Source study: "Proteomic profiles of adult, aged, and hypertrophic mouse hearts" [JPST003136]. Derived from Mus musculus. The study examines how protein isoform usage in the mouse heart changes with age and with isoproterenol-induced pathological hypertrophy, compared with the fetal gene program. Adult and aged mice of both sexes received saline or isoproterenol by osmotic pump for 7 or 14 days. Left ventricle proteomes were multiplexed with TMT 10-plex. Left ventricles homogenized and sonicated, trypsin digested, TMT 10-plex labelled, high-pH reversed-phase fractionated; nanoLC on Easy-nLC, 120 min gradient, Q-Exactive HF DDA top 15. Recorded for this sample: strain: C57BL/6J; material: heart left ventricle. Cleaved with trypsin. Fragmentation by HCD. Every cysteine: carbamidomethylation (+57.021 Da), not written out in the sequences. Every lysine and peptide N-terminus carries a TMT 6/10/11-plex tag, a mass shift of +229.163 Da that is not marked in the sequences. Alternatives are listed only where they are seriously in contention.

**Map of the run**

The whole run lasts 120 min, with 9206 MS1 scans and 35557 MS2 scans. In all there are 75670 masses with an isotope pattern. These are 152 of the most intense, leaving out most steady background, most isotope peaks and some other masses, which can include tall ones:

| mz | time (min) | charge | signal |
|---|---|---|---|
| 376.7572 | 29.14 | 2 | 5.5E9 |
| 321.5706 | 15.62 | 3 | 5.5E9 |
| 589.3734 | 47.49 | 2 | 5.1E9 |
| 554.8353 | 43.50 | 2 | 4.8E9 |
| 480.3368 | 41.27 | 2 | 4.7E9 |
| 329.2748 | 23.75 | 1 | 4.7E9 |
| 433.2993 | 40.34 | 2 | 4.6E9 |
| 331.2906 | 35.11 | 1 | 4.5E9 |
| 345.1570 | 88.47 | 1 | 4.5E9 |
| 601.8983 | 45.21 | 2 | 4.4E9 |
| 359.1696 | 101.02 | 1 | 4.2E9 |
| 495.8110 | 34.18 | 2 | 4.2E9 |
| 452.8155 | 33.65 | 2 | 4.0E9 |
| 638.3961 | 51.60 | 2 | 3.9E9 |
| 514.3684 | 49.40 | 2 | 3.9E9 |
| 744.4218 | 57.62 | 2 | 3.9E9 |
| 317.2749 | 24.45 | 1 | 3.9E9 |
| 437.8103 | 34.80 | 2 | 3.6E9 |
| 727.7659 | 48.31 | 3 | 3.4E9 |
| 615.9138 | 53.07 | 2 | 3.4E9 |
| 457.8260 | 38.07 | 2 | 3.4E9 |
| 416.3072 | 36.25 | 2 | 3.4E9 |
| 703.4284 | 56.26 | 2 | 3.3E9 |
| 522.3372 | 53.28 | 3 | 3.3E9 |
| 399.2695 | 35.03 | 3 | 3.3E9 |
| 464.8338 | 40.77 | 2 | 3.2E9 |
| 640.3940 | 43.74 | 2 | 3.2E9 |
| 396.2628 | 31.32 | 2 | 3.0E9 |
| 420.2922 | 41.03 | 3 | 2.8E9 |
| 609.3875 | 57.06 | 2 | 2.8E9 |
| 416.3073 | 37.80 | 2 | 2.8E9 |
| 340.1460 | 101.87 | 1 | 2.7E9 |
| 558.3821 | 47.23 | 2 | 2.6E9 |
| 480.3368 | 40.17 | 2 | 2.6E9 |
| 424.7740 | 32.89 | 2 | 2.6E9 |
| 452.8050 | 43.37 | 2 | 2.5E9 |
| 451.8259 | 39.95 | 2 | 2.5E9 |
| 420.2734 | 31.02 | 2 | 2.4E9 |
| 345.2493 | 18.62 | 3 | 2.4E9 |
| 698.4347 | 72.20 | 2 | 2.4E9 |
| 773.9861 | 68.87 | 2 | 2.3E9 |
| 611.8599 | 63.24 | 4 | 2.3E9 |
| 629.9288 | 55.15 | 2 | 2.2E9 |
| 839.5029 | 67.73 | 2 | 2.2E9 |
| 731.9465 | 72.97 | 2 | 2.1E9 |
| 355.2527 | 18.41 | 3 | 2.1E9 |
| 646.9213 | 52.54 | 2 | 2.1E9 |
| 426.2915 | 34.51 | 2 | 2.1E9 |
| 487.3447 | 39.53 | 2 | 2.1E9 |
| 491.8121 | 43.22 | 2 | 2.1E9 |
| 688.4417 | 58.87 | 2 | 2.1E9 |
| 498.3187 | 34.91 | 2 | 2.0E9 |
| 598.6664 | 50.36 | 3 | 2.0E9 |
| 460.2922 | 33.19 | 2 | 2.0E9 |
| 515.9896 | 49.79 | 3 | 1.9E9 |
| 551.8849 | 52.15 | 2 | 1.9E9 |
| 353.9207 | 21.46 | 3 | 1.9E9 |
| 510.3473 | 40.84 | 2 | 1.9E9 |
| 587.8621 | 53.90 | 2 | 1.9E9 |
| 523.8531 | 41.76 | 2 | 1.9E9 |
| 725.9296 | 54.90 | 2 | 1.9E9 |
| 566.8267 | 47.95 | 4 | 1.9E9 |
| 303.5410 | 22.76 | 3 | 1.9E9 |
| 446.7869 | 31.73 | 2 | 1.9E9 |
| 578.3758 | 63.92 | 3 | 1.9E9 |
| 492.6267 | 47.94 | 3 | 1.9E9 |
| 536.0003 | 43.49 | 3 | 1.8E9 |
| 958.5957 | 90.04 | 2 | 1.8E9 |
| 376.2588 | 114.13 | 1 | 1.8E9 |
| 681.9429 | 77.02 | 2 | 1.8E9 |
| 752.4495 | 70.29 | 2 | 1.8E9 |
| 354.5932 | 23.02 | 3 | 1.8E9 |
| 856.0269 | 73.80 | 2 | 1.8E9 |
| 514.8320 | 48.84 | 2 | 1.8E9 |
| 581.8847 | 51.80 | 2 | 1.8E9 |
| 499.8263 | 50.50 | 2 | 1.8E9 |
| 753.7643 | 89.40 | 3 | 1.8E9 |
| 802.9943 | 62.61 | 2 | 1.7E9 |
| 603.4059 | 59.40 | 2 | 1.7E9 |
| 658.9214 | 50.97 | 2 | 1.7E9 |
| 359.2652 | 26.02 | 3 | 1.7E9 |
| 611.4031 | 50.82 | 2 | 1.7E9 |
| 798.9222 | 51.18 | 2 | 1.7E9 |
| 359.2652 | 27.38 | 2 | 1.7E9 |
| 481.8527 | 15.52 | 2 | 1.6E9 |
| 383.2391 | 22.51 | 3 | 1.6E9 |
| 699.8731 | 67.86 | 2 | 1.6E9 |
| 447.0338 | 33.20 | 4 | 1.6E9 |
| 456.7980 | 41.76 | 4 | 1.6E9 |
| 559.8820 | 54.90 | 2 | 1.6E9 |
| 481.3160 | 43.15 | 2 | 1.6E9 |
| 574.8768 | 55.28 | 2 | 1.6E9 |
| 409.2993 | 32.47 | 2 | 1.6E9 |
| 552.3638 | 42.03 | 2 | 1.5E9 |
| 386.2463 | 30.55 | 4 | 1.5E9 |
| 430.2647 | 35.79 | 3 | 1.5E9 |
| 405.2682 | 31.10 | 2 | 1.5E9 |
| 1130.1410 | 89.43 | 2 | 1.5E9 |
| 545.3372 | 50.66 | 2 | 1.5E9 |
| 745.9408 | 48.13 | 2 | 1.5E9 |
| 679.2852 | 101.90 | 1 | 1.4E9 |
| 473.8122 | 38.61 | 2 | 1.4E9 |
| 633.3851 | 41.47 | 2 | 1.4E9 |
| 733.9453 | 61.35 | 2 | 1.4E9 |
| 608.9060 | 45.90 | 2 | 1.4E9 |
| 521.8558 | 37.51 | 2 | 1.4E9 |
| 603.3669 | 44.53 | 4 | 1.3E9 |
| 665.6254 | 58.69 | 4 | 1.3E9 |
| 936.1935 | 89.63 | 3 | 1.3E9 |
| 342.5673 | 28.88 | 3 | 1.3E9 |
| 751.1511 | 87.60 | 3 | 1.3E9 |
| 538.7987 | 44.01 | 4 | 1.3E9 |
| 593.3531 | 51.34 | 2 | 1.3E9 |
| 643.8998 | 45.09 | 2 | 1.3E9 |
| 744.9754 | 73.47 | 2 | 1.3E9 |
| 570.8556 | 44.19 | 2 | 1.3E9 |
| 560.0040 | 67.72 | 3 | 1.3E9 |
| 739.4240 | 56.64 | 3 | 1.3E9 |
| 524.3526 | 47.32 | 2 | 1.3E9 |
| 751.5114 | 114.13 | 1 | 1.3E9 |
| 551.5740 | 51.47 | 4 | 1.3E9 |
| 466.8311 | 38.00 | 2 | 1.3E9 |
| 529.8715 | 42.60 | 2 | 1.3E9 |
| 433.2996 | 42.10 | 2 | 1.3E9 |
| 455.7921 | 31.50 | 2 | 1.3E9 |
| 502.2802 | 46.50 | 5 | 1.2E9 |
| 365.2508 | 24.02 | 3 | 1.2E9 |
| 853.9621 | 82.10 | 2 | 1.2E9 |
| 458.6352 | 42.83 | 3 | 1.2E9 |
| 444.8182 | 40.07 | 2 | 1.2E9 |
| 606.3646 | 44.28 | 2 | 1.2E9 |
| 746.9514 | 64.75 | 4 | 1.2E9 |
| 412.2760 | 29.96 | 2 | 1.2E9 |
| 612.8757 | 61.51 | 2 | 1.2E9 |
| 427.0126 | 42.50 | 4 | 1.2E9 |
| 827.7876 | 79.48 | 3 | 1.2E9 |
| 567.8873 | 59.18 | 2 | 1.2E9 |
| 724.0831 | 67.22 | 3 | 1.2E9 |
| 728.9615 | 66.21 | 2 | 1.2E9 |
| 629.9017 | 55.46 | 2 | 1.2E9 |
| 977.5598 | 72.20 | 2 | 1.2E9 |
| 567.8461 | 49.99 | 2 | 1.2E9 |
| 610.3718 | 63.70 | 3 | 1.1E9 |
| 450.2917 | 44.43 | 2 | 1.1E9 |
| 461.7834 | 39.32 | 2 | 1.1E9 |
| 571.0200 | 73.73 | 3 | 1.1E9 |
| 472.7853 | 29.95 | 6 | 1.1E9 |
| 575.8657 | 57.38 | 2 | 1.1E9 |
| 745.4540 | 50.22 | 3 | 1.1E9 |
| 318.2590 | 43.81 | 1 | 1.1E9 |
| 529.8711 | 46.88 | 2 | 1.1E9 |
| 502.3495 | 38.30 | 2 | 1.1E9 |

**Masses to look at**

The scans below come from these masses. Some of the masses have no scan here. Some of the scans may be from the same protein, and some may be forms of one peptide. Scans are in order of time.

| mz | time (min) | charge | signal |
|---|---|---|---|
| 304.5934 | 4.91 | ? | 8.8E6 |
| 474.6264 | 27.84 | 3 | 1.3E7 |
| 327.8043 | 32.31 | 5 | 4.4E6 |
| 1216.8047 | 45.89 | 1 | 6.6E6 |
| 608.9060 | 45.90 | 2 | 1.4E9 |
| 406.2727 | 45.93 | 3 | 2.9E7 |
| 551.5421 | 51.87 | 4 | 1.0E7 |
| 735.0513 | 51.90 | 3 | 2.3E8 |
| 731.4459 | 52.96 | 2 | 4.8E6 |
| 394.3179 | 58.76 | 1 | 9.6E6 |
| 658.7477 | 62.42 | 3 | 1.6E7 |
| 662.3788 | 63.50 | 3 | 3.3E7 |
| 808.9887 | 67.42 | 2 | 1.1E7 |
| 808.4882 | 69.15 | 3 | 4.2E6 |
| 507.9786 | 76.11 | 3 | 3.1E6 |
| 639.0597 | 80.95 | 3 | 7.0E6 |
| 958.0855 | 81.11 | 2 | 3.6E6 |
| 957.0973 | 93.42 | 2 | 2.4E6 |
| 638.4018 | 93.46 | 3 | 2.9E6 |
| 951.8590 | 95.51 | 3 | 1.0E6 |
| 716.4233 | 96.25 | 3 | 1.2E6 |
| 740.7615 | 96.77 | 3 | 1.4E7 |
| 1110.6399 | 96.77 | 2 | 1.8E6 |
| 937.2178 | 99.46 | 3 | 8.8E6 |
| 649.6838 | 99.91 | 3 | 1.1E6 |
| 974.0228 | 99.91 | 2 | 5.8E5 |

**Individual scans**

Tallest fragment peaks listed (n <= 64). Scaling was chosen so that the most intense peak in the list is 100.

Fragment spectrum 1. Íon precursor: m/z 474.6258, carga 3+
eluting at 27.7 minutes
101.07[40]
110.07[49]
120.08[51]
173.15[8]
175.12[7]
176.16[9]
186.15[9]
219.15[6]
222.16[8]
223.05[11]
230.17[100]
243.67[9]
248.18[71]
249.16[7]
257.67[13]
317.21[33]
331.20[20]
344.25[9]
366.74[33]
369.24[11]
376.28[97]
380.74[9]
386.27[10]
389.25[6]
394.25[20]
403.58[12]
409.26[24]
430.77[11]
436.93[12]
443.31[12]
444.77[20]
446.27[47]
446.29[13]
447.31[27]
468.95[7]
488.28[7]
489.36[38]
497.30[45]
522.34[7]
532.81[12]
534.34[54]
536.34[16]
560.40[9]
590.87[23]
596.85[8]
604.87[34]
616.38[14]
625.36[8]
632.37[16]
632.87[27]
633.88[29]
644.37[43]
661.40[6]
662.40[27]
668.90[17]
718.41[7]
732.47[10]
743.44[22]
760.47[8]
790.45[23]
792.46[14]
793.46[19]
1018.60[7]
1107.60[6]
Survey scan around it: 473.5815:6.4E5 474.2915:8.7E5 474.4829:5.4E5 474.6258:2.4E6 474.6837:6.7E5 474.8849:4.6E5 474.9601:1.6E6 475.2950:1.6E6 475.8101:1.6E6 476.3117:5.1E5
Ions assigned: y1 = 376.28 | y2 = 447.31 | y3 = 534.34 | y4 = 662.40 | b1 = 386.27 | b2(2+) = 257.67 | b3 = 661.40 | b3(2+) = 331.20 | b4 = 760.47 | b4(2+) = 380.74 | b5(2+) = 444.77 | b6(2+) = 488.28 | b2-NH3 = 497.30 | b2-NH3(2+) = 249.16 | b3-NH3 = 644.37 | b4-NH3 = 743.44 | a4 = 732.47 | precursor-NH3(3+) = 468.95 | immonium Q = 101.07 | immonium F = 120.08 | cleaved tag = 230.17
Plausible peptides:
1. RQFVQSAK | high
From: Talin-1 (Tln1, P26039)

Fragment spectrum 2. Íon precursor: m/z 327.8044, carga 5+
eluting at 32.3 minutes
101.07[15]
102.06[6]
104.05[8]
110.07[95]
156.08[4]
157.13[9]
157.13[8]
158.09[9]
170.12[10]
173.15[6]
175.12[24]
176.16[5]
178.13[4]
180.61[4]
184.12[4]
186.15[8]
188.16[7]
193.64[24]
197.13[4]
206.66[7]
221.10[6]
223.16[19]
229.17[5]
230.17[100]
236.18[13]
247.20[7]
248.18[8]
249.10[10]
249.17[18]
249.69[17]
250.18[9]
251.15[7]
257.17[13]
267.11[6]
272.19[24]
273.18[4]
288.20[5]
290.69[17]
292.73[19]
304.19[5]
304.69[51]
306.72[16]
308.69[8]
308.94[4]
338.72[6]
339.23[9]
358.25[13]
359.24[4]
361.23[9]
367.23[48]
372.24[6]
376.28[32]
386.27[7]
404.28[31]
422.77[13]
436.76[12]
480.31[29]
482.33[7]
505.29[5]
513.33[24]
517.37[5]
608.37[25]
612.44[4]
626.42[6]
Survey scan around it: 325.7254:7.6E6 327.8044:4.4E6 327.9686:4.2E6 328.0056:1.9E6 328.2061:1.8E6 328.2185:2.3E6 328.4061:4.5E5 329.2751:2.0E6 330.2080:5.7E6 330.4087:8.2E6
Ions assigned: y1 = 376.28 | y2 = 513.33 | y2(2+) = 257.17 | y3 = 626.42 | b1 = 386.27 | b1(2+) = 193.64 | b2(2+) = 250.18 | b3 = 612.44 | b3(2+) = 306.72 | b4(2+) = 372.24 | b5(2+) = 436.76 | b6(2+) = 505.29 | b2-NH3 = 482.33 | immonium E = 102.06 | immonium M = 104.05 | immonium H = 110.07 | cleaved tag = 230.17
Plausible peptides:
1. RILMEHIHK | high
From: Large ribosomal subunit protein eL19 (Rpl19, P84099)

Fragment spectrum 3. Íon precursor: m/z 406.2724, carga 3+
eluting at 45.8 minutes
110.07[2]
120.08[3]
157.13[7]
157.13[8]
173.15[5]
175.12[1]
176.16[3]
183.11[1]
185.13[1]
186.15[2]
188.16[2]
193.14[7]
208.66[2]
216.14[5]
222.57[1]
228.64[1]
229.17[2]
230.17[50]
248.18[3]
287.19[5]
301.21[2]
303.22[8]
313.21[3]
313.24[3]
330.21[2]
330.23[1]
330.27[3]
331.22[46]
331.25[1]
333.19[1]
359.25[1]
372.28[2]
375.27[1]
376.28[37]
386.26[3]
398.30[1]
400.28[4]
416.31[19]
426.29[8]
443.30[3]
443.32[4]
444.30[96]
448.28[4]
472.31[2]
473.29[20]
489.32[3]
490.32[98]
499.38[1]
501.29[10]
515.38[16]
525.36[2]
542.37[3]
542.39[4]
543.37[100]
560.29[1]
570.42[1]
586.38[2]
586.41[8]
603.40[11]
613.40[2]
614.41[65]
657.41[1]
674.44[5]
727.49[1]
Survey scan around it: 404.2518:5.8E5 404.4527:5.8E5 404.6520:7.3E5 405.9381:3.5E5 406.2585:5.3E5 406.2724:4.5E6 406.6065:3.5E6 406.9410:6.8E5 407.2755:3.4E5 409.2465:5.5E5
Ions assigned: y1 = 376.28 | y2 = 490.32 | y3 = 603.40 | y4 = 674.44 | b1 = 331.22 | b2 = 444.30 | b3 = 543.37 | b4 = 614.41 | b5 = 727.49 | y1-NH3 = 359.25 | y2-H2O = 472.31 | y2-NH3 = 473.29 | y3-NH3 = 586.38 | y4-NH3 = 657.41 | b2-H2O = 426.29 | b3-H2O = 525.36 | a1 = 303.22 | a2 = 416.31 | a3 = 515.38 | a4 = 586.41 | internal AI-CO = 157.13 | internal AI = 185.13 | cleaved tag = 230.17
Plausible peptides:
1. TIVAINK | high
From: Electron transfer flavoprotein subunit alpha, mitochondrial (Etfa, Q99LC5)

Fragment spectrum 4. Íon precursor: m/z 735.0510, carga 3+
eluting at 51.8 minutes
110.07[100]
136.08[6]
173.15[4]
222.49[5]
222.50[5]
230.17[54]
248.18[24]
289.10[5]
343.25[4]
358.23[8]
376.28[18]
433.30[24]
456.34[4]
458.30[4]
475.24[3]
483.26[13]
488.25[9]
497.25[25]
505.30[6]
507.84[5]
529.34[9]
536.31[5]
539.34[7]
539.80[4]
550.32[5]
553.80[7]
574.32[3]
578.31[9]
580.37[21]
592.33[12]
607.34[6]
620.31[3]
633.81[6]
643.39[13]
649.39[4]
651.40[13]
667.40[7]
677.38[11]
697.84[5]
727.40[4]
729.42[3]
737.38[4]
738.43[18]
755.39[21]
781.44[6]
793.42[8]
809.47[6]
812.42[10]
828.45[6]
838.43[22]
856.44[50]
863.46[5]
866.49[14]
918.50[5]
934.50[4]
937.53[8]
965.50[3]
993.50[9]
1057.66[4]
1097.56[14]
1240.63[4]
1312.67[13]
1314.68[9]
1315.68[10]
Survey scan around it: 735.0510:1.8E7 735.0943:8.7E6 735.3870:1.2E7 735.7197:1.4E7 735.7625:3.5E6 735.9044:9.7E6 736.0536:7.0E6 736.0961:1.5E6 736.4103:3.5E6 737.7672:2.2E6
Ions assigned: y1 = 376.28 | y2 = 433.30 | y3 = 580.37 | y4 = 651.40 | y5 = 738.43 | y6 = 809.47 | y7 = 866.49 | y8 = 937.53 | y9 = 1097.56 | b1 = 358.23 | b2 = 505.30 | b3 = 592.33 | b4 = 755.39 | b5 = 856.44 | b6 = 993.50 | b6(2+) = 497.25 | b7(2+) = 553.80 | b8(2+) = 633.81 | b10(2+) = 697.84 | b3-H2O = 574.32 | b4-H2O = 737.38 | b5-H2O = 838.43 | b6-H2O(2+) = 488.25 | a4 = 727.40 | a5 = 828.45 | a6 = 965.50 | internal CAG = 289.10 | immonium H = 110.07 | immonium Y = 136.08 | cleaved tag = 230.17
Plausible peptides:
1. QFSYTHICAGASAFGK | high
From: Electron transfer flavoprotein subunit alpha, mitochondrial (Etfa, Q99LC5)

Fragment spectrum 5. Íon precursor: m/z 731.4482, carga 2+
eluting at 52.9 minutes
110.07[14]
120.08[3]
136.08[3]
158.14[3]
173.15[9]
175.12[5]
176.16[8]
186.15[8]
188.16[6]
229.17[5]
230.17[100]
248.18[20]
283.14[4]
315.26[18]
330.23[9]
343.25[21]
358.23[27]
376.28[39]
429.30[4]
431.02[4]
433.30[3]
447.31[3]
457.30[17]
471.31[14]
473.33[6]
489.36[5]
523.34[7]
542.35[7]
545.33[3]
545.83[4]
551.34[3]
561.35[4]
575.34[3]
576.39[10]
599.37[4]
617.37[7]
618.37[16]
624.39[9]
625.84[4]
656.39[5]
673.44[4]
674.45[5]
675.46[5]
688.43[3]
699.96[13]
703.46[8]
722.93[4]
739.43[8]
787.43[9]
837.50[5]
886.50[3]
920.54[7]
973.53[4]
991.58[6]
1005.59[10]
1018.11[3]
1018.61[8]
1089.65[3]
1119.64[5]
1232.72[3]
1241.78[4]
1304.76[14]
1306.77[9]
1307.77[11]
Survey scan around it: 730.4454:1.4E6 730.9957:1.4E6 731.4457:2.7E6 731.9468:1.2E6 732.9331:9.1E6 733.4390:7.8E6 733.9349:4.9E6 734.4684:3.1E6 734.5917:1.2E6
Ions assigned: y1 = 376.28 | y2 = 489.36 | y3 = 576.39 | y4 = 675.46 | y7 = 920.54 | y8 = 991.58 | b1 = 358.23 | b2 = 471.31 | b3 = 542.35 | b4 = 599.37 | b5 = 656.39 | b6 = 787.43 | b7 = 886.50 | b8 = 973.53 | a1 = 330.23 | precursor-NH3(2+) = 722.93 | cleaved tag = 230.17
Plausible peptides:
1. QLAGGMVSLK | high
From: Actin cross-linking family 7 (Macf1, B1ARU4)

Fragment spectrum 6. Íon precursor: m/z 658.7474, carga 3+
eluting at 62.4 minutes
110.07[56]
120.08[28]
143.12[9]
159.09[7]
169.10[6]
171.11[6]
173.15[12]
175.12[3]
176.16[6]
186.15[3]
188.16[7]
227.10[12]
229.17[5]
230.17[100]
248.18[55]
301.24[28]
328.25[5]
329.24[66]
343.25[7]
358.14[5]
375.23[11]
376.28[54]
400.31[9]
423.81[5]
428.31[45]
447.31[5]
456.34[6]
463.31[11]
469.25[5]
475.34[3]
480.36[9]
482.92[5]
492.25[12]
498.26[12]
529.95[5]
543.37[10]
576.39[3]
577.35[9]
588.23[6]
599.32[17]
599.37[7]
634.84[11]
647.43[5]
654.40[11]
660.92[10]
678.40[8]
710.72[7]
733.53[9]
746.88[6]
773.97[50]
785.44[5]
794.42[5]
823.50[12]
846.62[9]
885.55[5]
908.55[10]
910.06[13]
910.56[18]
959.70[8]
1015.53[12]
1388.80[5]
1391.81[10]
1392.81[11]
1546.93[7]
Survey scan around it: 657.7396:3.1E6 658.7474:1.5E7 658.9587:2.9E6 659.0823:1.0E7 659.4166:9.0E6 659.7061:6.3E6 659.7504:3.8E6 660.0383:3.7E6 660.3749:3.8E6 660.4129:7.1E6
Ions assigned: y1 = 376.28 | y2 = 733.53 | y3 = 846.62 | y3(2+) = 423.81 | y4 = 959.70 | y4(2+) = 480.36 | y7(2+) = 660.92 | y9 = 1546.93 | y9(2+) = 773.97 | y10(2+) = 823.50 | b1 = 329.24 | b2 = 428.31 | b4 = 654.40 | b5 = 785.44 | b7 = 1015.53 | a1 = 301.24 | a2 = 400.31 | internal PEM = 358.14 | internal PEMTE = 588.23 | cleaved tag = 230.17
Plausible peptides:
1. VVPEMTEILKK | high
From: Electron transfer flavoprotein subunit alpha, mitochondrial (Etfa, Q99LC5)

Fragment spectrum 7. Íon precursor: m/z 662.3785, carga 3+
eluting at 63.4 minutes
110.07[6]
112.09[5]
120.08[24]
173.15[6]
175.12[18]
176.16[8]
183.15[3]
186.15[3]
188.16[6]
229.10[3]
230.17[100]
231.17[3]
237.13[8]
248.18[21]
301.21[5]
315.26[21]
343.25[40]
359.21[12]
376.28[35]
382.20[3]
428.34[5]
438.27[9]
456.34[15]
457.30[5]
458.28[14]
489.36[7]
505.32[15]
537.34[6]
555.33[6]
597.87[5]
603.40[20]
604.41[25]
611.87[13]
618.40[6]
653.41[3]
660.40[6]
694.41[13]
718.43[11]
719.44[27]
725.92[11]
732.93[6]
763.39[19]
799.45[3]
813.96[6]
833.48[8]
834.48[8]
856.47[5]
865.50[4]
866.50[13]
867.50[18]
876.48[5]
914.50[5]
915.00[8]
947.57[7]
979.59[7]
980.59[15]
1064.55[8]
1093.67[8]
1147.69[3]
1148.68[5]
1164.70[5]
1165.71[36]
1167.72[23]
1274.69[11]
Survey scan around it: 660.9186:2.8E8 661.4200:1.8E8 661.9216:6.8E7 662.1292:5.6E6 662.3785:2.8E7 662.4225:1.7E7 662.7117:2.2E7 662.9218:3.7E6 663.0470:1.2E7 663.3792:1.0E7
Ions assigned: y1 = 175.12 | y6 = 763.39 | y6(2+) = 382.20 | y7 = 876.48 | y9 = 1064.55 | y11 = 1274.69 | y14(2+) = 813.96 | b1 = 359.21 | b2 = 458.28 | b3 = 555.33 | b9(2+) = 611.87 | b10(2+) = 660.40 | b11(2+) = 725.92 | b12(2+) = 799.45 | b13(2+) = 856.47 | b4-NH3 = 694.41 | immonium R-NH3 = 112.09 | immonium F = 120.08 | cleaved tag = 230.17
Plausible peptides:
1. EVPRPLSTLPMFNVR | high
From: Alpha-sarcoglycan (Sgca, P82350)

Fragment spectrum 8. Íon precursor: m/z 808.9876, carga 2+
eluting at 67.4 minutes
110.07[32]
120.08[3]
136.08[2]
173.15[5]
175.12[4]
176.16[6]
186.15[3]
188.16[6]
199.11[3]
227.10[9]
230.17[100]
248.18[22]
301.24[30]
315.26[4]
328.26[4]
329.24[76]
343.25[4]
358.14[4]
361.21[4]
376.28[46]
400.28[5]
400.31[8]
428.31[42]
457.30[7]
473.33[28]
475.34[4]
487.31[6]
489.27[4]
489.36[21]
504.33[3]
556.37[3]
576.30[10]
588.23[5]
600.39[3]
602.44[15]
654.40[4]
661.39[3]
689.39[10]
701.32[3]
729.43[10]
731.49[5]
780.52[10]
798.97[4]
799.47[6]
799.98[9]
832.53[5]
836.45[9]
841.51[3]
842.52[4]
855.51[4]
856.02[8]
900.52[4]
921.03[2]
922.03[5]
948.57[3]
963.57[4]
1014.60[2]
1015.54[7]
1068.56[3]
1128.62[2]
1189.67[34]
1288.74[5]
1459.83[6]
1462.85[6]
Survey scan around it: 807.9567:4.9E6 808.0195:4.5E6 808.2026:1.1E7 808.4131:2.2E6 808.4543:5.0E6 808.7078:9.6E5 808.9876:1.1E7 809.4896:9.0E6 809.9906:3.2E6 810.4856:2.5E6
Relative to scan 6, this peptide measures about 357.26 Da lighter. Recurring here: that scan's b1, b2, b4, b7 and y1. Moved by the same mass: that scan's y3 to 489.36 (y2 here), y4 to 602.44 (y3 here), y9 to 1189.67 (y8 here).
Ions assigned: y1 = 376.28 | y2 = 489.36 | y3 = 602.44 | y4 = 731.49 | y5 = 832.53 | y6 = 963.57 | y8 = 1189.67 | y9 = 1288.74 | b1 = 329.24 | b2 = 428.31 | b4 = 654.40 | b7 = 1015.54 | b8 = 1128.62 | a1 = 301.24 | a2 = 400.31 | precursor-H2O(2+) = 799.98 | internal PE-CO = 199.11 | internal PE = 227.10 | internal PEM = 358.14 | internal PEMTE = 588.23 | internal PEMTEI = 701.32 | cleaved tag = 230.17
Plausible peptides:
1. VVPEMTEILK | high
From: Electron transfer flavoprotein subunit alpha, mitochondrial (Etfa, Q99LC5)

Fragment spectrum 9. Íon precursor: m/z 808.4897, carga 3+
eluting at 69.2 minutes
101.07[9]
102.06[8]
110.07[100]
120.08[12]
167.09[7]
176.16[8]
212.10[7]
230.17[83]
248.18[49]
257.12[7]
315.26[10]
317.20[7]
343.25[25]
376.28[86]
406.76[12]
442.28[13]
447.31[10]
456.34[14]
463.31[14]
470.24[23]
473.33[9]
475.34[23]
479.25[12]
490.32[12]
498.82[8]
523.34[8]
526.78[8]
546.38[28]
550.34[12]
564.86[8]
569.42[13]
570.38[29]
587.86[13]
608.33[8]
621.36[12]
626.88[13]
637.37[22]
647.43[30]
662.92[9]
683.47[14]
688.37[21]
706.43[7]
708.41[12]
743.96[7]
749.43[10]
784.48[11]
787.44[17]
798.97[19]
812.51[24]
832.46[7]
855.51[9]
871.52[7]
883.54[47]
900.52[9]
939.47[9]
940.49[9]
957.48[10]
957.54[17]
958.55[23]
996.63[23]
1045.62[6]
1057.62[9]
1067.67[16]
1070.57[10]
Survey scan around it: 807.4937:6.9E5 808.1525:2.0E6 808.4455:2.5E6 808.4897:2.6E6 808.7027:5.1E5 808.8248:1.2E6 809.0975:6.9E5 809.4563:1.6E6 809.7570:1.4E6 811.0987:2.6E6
Ions assigned: y1 = 376.28 | y2 = 475.34 | y3 = 546.38 | y4 = 647.43 | y5 = 784.48 | y6 = 871.52 | y7 = 958.55 | y8 = 1057.62 | b1 = 343.25 | b2 = 456.34 | b3 = 569.42 | b4 = 683.47 | b5 = 812.51 | b6 = 883.54 | b7 = 996.63 | b8 = 1067.67 | a1 = 315.26 | internal AQG = 257.12 | immonium Q = 101.07 | immonium E = 102.06 | immonium H = 110.07 | cleaved tag = 230.17
Plausible peptides:
1. LLLNEAIAQGLVSSHTAVK as its M+1 isotope | high
From: Actin cross-linking family 7 (Macf1, B1ARU4)

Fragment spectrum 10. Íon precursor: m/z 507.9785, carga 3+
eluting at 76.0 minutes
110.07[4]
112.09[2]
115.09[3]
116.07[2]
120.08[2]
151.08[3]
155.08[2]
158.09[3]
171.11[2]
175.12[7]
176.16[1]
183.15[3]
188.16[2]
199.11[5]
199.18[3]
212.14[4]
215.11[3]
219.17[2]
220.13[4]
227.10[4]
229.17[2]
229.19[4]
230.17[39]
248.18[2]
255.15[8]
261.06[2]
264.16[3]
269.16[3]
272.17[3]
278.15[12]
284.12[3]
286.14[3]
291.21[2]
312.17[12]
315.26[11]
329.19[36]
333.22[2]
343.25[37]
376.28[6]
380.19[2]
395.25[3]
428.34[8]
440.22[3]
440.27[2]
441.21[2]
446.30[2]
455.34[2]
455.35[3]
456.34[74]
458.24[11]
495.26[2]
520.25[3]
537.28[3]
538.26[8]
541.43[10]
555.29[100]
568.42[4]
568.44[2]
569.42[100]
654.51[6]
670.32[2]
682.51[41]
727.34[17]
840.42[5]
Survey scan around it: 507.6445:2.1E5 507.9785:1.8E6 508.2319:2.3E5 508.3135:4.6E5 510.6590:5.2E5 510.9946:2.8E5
Ions assigned: y1 = 175.12 | y2 = 272.17 | y3 = 329.19 | y4 = 458.24 | y5 = 555.29 | y5(2+) = 278.15 | y6 = 670.32 | y7 = 727.34 | y8 = 840.42 | b1 = 343.25 | b2 = 456.34 | b3 = 569.42 | b4 = 682.51 | y1-NH3 = 158.09 | y2-NH3 = 255.15 | y3-NH3 = 312.17 | y4-H2O = 440.22 | y4-NH3 = 441.21 | y5-H2O = 537.28 | y5-NH3 = 538.26 | a1 = 315.26 | a2 = 428.34 | a3 = 541.43 | a4 = 654.51 | internal GP = 155.08 | internal IG = 171.11 | internal PE-CO = 199.11 | internal PE = 227.10 | internal PEG = 284.12 | internal IGD = 286.14 | immonium R-NH3 = 112.09 | cleaved tag = 230.17
Plausible peptides:
1. LLLLIGDPEGPR | high
From: Alpha-sarcoglycan (Sgca, P82350)

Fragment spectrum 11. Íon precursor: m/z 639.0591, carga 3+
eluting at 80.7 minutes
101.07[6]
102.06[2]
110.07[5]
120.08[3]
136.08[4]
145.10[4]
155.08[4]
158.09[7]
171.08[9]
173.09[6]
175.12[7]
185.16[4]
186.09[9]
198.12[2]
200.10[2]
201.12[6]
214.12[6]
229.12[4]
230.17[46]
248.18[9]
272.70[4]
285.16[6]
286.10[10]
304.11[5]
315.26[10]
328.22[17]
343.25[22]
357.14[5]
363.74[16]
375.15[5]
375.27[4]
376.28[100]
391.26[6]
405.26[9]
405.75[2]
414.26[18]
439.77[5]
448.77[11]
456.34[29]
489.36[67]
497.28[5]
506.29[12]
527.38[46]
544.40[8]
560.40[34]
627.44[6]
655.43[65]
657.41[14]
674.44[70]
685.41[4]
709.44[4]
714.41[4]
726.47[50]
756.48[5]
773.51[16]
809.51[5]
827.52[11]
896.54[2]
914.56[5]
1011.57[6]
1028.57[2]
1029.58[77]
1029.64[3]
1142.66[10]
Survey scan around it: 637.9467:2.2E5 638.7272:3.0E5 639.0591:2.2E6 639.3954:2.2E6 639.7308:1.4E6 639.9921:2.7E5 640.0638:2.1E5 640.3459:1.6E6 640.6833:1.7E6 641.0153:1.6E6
Ions assigned: y1 = 376.28 | y2 = 489.36 | y3 = 560.40 | y4 = 674.44 | y5 = 773.51 | b1 = 343.25 | b2 = 456.34 | b3 = 527.38 | b4 = 655.43 | b5 = 726.47 | b6 = 827.52 | b7 = 914.56 | b8 = 1029.58 | b9 = 1142.66 | y4-NH3 = 657.41 | y5-NH3 = 756.48 | b5-NH3 = 709.44 | b6-H2O = 809.51 | b7-H2O = 896.54 | b8-H2O = 1011.57 | a1 = 315.26 | a4 = 627.44 | internal AT-CO = 145.10 | internal AT-H2O = 155.08 | internal NA-CO = 158.09 | internal AT = 173.09 | internal NA = 186.09 | internal AQ = 200.10 | internal DL-CO = 201.12 | internal VN = 214.12 | internal DL = 229.12 | internal VNA = 285.16 | internal TSD-H2O = 286.10 | internal TSD = 304.11 | internal ATSD = 375.15 | immonium Q = 101.07 | cleaved tag = 230.17
Plausible peptides:
1. ILAQATSDLVNAIK | high
From: Talin-1 (Tln1, P26039)

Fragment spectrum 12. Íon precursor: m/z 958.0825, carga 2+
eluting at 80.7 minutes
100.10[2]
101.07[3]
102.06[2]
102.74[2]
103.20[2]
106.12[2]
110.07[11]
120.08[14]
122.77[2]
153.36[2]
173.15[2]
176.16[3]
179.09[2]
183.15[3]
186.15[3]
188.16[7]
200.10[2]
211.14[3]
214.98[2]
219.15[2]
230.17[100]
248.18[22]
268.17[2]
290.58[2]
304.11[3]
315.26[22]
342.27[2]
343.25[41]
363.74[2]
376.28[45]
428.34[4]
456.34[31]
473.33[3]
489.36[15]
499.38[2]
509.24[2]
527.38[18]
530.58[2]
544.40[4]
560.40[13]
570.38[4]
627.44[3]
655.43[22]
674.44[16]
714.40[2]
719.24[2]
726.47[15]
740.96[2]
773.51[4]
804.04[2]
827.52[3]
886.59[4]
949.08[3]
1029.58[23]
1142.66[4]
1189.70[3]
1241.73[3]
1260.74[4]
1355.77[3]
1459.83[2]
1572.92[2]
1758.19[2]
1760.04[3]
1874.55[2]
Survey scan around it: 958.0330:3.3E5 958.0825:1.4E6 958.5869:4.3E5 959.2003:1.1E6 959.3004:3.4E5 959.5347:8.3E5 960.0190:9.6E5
Same neutral mass as scan 11, at another charge and at about the same time. The peaks in common include that scan's b6, b8, b9, y1, y2, y3, y4 and y5.
Ions assigned: y1 = 376.28 | y2 = 489.36 | y3 = 560.40 | y4 = 674.44 | y5 = 773.51 | y6 = 886.59 | y9 = 1189.70 | y10 = 1260.74 | y12 = 1459.83 | y13 = 1572.92 | b1 = 343.25 | b2 = 456.34 | b3 = 527.38 | b4 = 655.43 | b5 = 726.47 | b6 = 827.52 | b8 = 1029.58 | b9 = 1142.66 | b10 = 1241.73 | b11 = 1355.77 | a1 = 315.26 | a2 = 428.34 | a3 = 499.38 | a4 = 627.44 | precursor-H2O(2+) = 949.08 | internal AQ = 200.10 | internal TSD = 304.11 | immonium Q = 101.07 | cleaved tag = 230.17
Plausible peptides:
1. ILAQATSDLVNAIK | high
From: Talin-1 (Tln1, P26039)

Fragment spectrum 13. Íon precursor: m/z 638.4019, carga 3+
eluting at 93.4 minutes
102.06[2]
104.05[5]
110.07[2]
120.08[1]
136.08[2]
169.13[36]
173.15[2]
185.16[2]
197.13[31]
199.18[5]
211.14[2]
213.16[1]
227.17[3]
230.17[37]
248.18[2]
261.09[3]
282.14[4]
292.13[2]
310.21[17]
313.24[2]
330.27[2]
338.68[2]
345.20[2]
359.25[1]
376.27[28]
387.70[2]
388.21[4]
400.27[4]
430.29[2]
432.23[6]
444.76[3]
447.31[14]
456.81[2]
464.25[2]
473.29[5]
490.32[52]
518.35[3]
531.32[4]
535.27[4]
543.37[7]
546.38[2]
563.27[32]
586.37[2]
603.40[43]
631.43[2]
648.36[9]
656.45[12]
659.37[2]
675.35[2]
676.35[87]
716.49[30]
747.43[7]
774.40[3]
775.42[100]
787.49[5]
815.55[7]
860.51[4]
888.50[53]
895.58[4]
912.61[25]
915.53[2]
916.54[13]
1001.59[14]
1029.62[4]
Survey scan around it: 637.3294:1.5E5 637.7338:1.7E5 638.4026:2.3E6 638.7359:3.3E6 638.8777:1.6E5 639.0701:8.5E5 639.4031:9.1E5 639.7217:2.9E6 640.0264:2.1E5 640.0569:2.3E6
Ions assigned: y1 = 376.27 | y2 = 490.32 | y3 = 603.40 | y4 = 716.49 | y5 = 815.55 | y6 = 912.61 | y6(2+) = 456.81 | b1 = 345.20 | b2 = 432.23 | b3 = 563.27 | b4 = 676.35 | b5 = 775.42 | b6 = 888.50 | b7 = 1001.59 | y1-NH3 = 359.25 | y2-NH3 = 473.29 | y3-NH3 = 586.37 | y6-NH3 = 895.58 | a3 = 535.27 | a4 = 648.36 | a5 = 747.43 | a6 = 860.51 | internal PV-CO = 169.13 | internal LV-CO = 185.16 | internal PV = 197.13 | internal LL-CO = 199.18 | internal LP = 211.14 | internal LV = 213.16 | internal LL = 227.17 | internal LPV = 310.21 | immonium M = 104.05 | cleaved tag = 230.17
Plausible peptides:
1. DSMLVLLPVLLNK | high
From: Syntaxin-binding protein 3 (Stxbp3, Q60770)

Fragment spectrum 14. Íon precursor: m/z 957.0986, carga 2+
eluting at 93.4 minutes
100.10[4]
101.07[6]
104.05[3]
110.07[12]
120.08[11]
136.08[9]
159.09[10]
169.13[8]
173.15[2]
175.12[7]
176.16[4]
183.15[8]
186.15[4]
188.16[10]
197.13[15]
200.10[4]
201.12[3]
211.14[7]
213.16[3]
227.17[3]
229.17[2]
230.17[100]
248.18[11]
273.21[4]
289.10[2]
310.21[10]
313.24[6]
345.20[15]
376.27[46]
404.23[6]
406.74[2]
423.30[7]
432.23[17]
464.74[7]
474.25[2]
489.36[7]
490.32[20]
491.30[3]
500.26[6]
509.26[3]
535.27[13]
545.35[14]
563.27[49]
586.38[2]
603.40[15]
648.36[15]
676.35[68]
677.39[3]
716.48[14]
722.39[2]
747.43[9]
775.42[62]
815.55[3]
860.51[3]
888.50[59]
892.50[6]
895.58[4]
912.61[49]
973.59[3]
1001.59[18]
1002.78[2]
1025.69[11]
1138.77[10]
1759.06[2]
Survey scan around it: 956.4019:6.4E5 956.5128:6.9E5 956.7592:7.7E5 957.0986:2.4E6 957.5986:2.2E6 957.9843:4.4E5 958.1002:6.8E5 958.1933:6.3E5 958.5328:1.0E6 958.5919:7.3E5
Same neutral mass as scan 13, at another charge and at about the same time. Shared peaks include that scan's b6, b7, y1, y2, y3, y4, y5 and y6.
Ions assigned: y1 = 376.27 | y2 = 490.32 | y3 = 603.40 | y4 = 716.48 | y5 = 815.55 | y6 = 912.61 | y7 = 1025.69 | y8 = 1138.77 | b1 = 345.20 | b2 = 432.23 | b3 = 563.27 | b4 = 676.35 | b5 = 775.42 | b6 = 888.50 | b7 = 1001.59 | y3-NH3 = 586.38 | y6-NH3 = 895.58 | a2 = 404.23 | a3 = 535.27 | a4 = 648.36 | a5 = 747.43 | a6 = 860.51 | a7 = 973.59 | internal PV-CO = 169.13 | internal LP-CO = 183.15 | internal PV = 197.13 | internal LP = 211.14 | internal LV = 213.16 | internal LL = 227.17 | internal LPV = 310.21 | internal VLLP = 423.30 | immonium M = 104.05 | cleaved tag = 230.17
Plausible peptides:
1. DSMLVLLPVLLNK | high
From: Syntaxin-binding protein 3 (Stxbp3, Q60770)

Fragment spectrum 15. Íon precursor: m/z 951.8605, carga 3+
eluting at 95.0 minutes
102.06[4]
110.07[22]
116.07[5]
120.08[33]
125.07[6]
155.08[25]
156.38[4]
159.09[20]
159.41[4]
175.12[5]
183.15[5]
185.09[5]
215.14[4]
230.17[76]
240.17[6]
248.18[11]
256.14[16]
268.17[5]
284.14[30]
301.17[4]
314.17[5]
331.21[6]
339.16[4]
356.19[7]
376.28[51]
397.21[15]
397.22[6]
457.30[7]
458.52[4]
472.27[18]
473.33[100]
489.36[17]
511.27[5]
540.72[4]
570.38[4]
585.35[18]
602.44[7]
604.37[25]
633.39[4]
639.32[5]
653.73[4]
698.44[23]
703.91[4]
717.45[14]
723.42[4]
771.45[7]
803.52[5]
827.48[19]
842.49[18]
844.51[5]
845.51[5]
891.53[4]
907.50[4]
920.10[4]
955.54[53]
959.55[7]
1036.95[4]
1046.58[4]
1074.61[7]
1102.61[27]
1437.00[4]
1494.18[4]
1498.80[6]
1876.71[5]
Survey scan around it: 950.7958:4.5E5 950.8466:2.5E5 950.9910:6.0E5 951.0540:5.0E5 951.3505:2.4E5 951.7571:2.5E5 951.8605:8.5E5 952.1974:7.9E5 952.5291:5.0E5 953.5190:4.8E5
Ions assigned: y1 = 376.28 | y2 = 473.33 | y3 = 604.37 | y4 = 717.45 | y5 = 845.51 | y6 = 959.55 | b2 = 472.27 | b3 = 585.35 | b4 = 698.44 | b5 = 827.48 | b6 = 955.54 | b7 = 1102.61 | b11 = 1498.80 | a7 = 1074.61 | internal PG = 155.08 | internal PW-CO = 256.14 | internal PGI = 268.17 | internal PW = 284.14 | internal LNQ = 356.19 | internal PGIE = 397.21 | internal PWL = 397.22 | internal PWLN = 511.27 | internal PWLNQ = 639.32 | immonium E = 102.06 | immonium F = 120.08 | immonium W = 159.09 | cleaved tag = 230.17
Plausible peptides:
1. NQLLEQFPGIEPWLNQIMPK | high
From: Malignant T-cell-amplified sequence 1 (Mcts1, Q9DB27)

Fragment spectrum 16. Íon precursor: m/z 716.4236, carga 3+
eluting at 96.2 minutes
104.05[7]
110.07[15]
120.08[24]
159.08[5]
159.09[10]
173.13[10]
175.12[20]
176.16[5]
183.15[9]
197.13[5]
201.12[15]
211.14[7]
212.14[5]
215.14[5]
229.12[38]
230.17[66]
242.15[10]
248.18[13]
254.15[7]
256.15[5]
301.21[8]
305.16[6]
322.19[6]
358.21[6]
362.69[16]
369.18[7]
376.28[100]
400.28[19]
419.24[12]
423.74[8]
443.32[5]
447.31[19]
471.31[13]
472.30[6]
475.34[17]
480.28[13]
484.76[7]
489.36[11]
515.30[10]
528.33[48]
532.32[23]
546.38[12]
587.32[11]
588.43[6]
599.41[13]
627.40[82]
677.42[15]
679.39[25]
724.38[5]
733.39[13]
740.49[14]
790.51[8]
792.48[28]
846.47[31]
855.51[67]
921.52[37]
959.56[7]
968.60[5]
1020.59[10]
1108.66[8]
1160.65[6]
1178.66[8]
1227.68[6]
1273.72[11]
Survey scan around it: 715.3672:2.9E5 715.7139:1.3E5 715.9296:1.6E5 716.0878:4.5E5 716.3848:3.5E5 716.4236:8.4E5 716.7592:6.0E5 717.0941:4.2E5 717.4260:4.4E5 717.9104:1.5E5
Ions assigned: y1 = 175.12 | y2 = 322.19 | y4 = 532.32 | y5 = 679.39 | y6 = 792.48 | y7 = 921.52 | y8 = 1020.59 | y10 = 1178.66 | b1 = 301.21 | b2 = 400.28 | b3 = 471.31 | b4 = 528.33 | b5 = 627.40 | b6 = 740.49 | b7 = 855.51 | b8 = 968.60 | y2-NH3 = 305.16 | y4-NH3 = 515.30 | y10-H2O = 1160.65 | y11-H2O = 1273.72 | b10-H2O = 1108.66 | a3 = 443.32 | a5 = 599.41 | internal GT = 159.08 | internal TV-CO = 173.13 | internal PI-CO = 183.15 | internal TV = 201.12 | internal PI = 211.14 | internal ID = 229.12 | internal IFP = 358.21 | immonium F = 120.08 | cleaved tag = 230.17
Plausible peptides:
1. AVAGVIDLGTVEIFPIFR as its M+1 isotope | high
From: Actin cross-linking family 7 (Macf1, B1ARU4)

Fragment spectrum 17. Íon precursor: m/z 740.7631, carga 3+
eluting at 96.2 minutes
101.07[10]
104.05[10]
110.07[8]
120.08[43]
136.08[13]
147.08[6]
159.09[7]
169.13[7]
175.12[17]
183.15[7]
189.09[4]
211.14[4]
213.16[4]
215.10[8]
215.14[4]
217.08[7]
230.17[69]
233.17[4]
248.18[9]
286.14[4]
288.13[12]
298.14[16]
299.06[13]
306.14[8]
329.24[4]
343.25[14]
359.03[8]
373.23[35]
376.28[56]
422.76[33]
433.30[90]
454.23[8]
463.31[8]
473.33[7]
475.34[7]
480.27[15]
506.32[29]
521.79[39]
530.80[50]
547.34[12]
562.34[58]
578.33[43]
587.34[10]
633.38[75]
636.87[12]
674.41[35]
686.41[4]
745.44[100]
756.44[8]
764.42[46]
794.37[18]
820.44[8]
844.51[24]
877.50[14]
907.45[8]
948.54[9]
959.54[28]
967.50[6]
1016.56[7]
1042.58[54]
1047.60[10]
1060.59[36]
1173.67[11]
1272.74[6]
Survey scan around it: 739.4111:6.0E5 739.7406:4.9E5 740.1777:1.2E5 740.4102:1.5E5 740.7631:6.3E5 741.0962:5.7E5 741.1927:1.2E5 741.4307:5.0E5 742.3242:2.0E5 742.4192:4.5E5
Ions assigned: y1 = 376.28 | y2 = 433.30 | y3 = 562.34 | y4 = 633.38 | y5 = 764.42 | y6 = 877.50 | y7 = 948.54 | y8 = 1047.60 | b1 = 343.25 | b2 = 506.32 | b4 = 674.41 | b5 = 745.44 | b6 = 844.51 | b7 = 959.54 | b8 = 1060.59 | b9 = 1173.67 | b10 = 1272.74 | b8-H2O = 1042.58 | internal DT-CO = 189.09 | internal IV = 213.16 | internal VD = 215.10 | internal TI = 215.14 | internal DT = 217.08 | internal AVD = 286.14 | internal PAAVD = 454.23 | immonium M = 104.05 | immonium Y = 136.08 | cleaved tag = 230.17
Plausible peptides:
1. LYPAAVDTIVAIMAEGK | high
From: Malignant T-cell-amplified sequence 1 (Mcts1, Q9DB27)

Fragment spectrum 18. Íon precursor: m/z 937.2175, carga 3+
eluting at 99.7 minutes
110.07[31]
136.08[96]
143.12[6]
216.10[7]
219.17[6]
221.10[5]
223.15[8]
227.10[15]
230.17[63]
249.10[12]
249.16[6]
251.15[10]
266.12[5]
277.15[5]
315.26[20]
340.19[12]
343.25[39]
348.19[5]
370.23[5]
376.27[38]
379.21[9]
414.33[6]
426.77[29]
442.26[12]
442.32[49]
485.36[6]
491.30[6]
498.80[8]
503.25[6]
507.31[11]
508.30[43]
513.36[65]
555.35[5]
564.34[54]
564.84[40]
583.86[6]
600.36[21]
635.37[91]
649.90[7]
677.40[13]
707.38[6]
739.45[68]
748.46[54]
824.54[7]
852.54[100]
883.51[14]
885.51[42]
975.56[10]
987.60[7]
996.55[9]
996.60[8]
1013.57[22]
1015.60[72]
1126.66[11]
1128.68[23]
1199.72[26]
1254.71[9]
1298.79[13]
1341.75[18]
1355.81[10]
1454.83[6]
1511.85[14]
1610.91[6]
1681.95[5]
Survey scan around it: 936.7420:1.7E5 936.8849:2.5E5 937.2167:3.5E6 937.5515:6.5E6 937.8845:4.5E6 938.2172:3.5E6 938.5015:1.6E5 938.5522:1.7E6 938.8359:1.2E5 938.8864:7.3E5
Ions assigned: y1 = 376.27 | y2 = 507.31 | y3 = 564.34 | y4 = 635.37 | y5 = 748.46 | y6 = 885.51 | y7 = 1013.57 | y8 = 1126.66 | y10 = 1254.71 | y11 = 1341.75 | y12 = 1454.83 | y13 = 1511.85 | y14 = 1610.91 | y15 = 1681.95 | b1 = 343.25 | b2 = 442.32 | b3 = 513.36 | b5 = 739.45 | b6 = 852.54 | b7 = 1015.60 | b8 = 1128.68 | b9 = 1199.72 | b10 = 1298.79 | b11 = 1355.81 | y7-NH3 = 996.55 | a1 = 315.26 | a2 = 414.33 | a3 = 485.36 | a6 = 824.54 | a7 = 987.60 | internal SGA = 216.10 | internal HL-CO = 223.15 | internal PE = 227.10 | internal LY-CO = 249.16 | internal HL = 251.15 | internal QH = 266.12 | internal LY = 277.15 | internal PEL = 340.19 | internal YIA = 348.19 | internal IQH = 379.21 | internal PELY = 503.25 | immonium H = 110.07 | immonium Y = 136.08 | cleaved tag = 230.17
Plausible peptides:
1. IVAPELYIAVGISGAIQHLAGMK | high
From: Electron transfer flavoprotein subunit alpha, mitochondrial (Etfa, Q99LC5)

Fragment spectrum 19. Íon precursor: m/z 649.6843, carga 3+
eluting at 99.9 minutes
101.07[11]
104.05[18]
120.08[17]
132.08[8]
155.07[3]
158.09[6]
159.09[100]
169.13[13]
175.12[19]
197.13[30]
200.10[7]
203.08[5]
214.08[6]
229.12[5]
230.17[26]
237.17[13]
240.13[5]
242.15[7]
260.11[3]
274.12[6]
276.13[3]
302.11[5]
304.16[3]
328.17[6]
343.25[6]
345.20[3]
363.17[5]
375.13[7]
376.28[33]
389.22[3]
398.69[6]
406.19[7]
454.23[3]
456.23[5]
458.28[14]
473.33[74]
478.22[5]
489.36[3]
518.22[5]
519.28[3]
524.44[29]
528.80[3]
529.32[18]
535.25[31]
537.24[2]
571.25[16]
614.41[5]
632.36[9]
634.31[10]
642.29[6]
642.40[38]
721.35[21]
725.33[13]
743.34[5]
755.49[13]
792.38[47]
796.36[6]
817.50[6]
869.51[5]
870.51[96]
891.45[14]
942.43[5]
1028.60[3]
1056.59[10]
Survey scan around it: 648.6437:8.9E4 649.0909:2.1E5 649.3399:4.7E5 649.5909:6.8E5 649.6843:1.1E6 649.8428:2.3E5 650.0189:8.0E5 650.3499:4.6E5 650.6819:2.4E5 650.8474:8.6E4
Ions assigned: y1 = 175.12 | y2 = 304.16 | y4 = 478.22 | y5 = 535.25 | y6 = 634.31 | y7 = 721.35 | y8 = 792.38 | y9 = 891.45 | b1 = 343.25 | b2 = 458.28 | b3 = 529.32 | b4 = 642.40 | b5 = 755.49 | b6 = 870.51 | b7 = 1056.59 | y1-NH3 = 158.09 | y5-NH3 = 518.22 | a4 = 614.41 | a7 = 1028.60 | internal LD = 229.12 | internal DW-CO = 274.12 | internal DW = 302.11 | immonium W = 159.09 | cleaved tag = 230.17
Plausible peptides:
1. IDALLDWVASVGSSER | high
From: Actin cross-linking family 7 (Macf1, B1ARU4)

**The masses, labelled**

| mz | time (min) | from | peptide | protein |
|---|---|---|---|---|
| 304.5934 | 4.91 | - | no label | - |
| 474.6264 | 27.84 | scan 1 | RQFVQSAK | Tln1 |
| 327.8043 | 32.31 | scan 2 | RILMEHIHK | Rpl19 |
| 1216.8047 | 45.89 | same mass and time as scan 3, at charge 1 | TIVAINK | Etfa |
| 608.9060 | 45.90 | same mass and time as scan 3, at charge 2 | TIVAINK | Etfa |
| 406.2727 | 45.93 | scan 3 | TIVAINK | Etfa |
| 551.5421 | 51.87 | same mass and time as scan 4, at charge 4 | QFSYTHICAGASAFGK | Etfa |
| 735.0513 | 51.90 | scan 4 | QFSYTHICAGASAFGK | Etfa |
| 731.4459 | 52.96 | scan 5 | QLAGGMVSLK | Macf1 |
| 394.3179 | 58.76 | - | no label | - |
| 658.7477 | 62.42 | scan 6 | VVPEMTEILKK | Etfa |
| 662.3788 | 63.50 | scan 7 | EVPRPLSTLPMFNVR | Sgca |
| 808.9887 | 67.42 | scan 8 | VVPEMTEILK | Etfa |
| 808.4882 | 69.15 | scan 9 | LLLNEAIAQGLVSSHTAVK as its M+1 isotope | Macf1 |
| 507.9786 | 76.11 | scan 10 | LLLLIGDPEGPR | Sgca |
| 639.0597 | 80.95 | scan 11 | ILAQATSDLVNAIK | Tln1 |
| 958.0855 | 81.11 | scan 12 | ILAQATSDLVNAIK | Tln1 |
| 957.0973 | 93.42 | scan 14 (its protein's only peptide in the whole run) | DSMLVLLPVLLNK | Stxbp3 (rests on one peptide) |
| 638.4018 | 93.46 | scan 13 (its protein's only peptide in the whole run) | DSMLVLLPVLLNK | Stxbp3 (rests on one peptide) |
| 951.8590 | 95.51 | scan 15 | NQLLEQFPGIEPWLNQIMPK | Mcts1 |
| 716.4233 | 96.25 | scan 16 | AVAGVIDLGTVEIFPIFR as its M+1 isotope | Macf1 |
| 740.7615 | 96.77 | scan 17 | LYPAAVDTIVAIMAEGK | Mcts1 |
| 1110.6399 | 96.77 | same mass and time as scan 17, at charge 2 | LYPAAVDTIVAIMAEGK | Mcts1 |
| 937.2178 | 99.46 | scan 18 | IVAPELYIAVGISGAIQHLAGMK | Etfa |
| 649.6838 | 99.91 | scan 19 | IDALLDWVASVGSSER | Macf1 |
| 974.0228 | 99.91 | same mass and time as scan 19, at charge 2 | IDALLDWVASVGSSER | Macf1 |

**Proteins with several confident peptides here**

- Scans 1, 11 and 12: 2 peptides of Talin-1 (Tln1, P26039). These scans cover residues 828-841 and 1523-1530 of its 2541 residues.
- Scans 3, 4, 6, 8 and 18: 5 peptides of Electron transfer flavoprotein subunit alpha, mitochondrial (Etfa, Q99LC5). These scans cover residues 102-117, 269-291, 295-301 and 322-332 of its 333 residues.
- Scans 5, 9, 16 and 19: 4 peptides of Actin cross-linking family 7 (Macf1, B1ARU4). These scans cover residues 1547-1564, 1737-1746, 2296-2314 and 3712-3727 of its 7355 residues.
- Scans 7 and 10: 2 peptides of Alpha-sarcoglycan (Sgca, P82350). These scans cover residues 120-131 and 352-366 of its 387 residues.
- Scans 15 and 17: 2 peptides of Malignant T-cell-amplified sequence 1 (Mcts1, Q9DB27). These scans cover residues 27-46 and 123-139 of its 181 residues.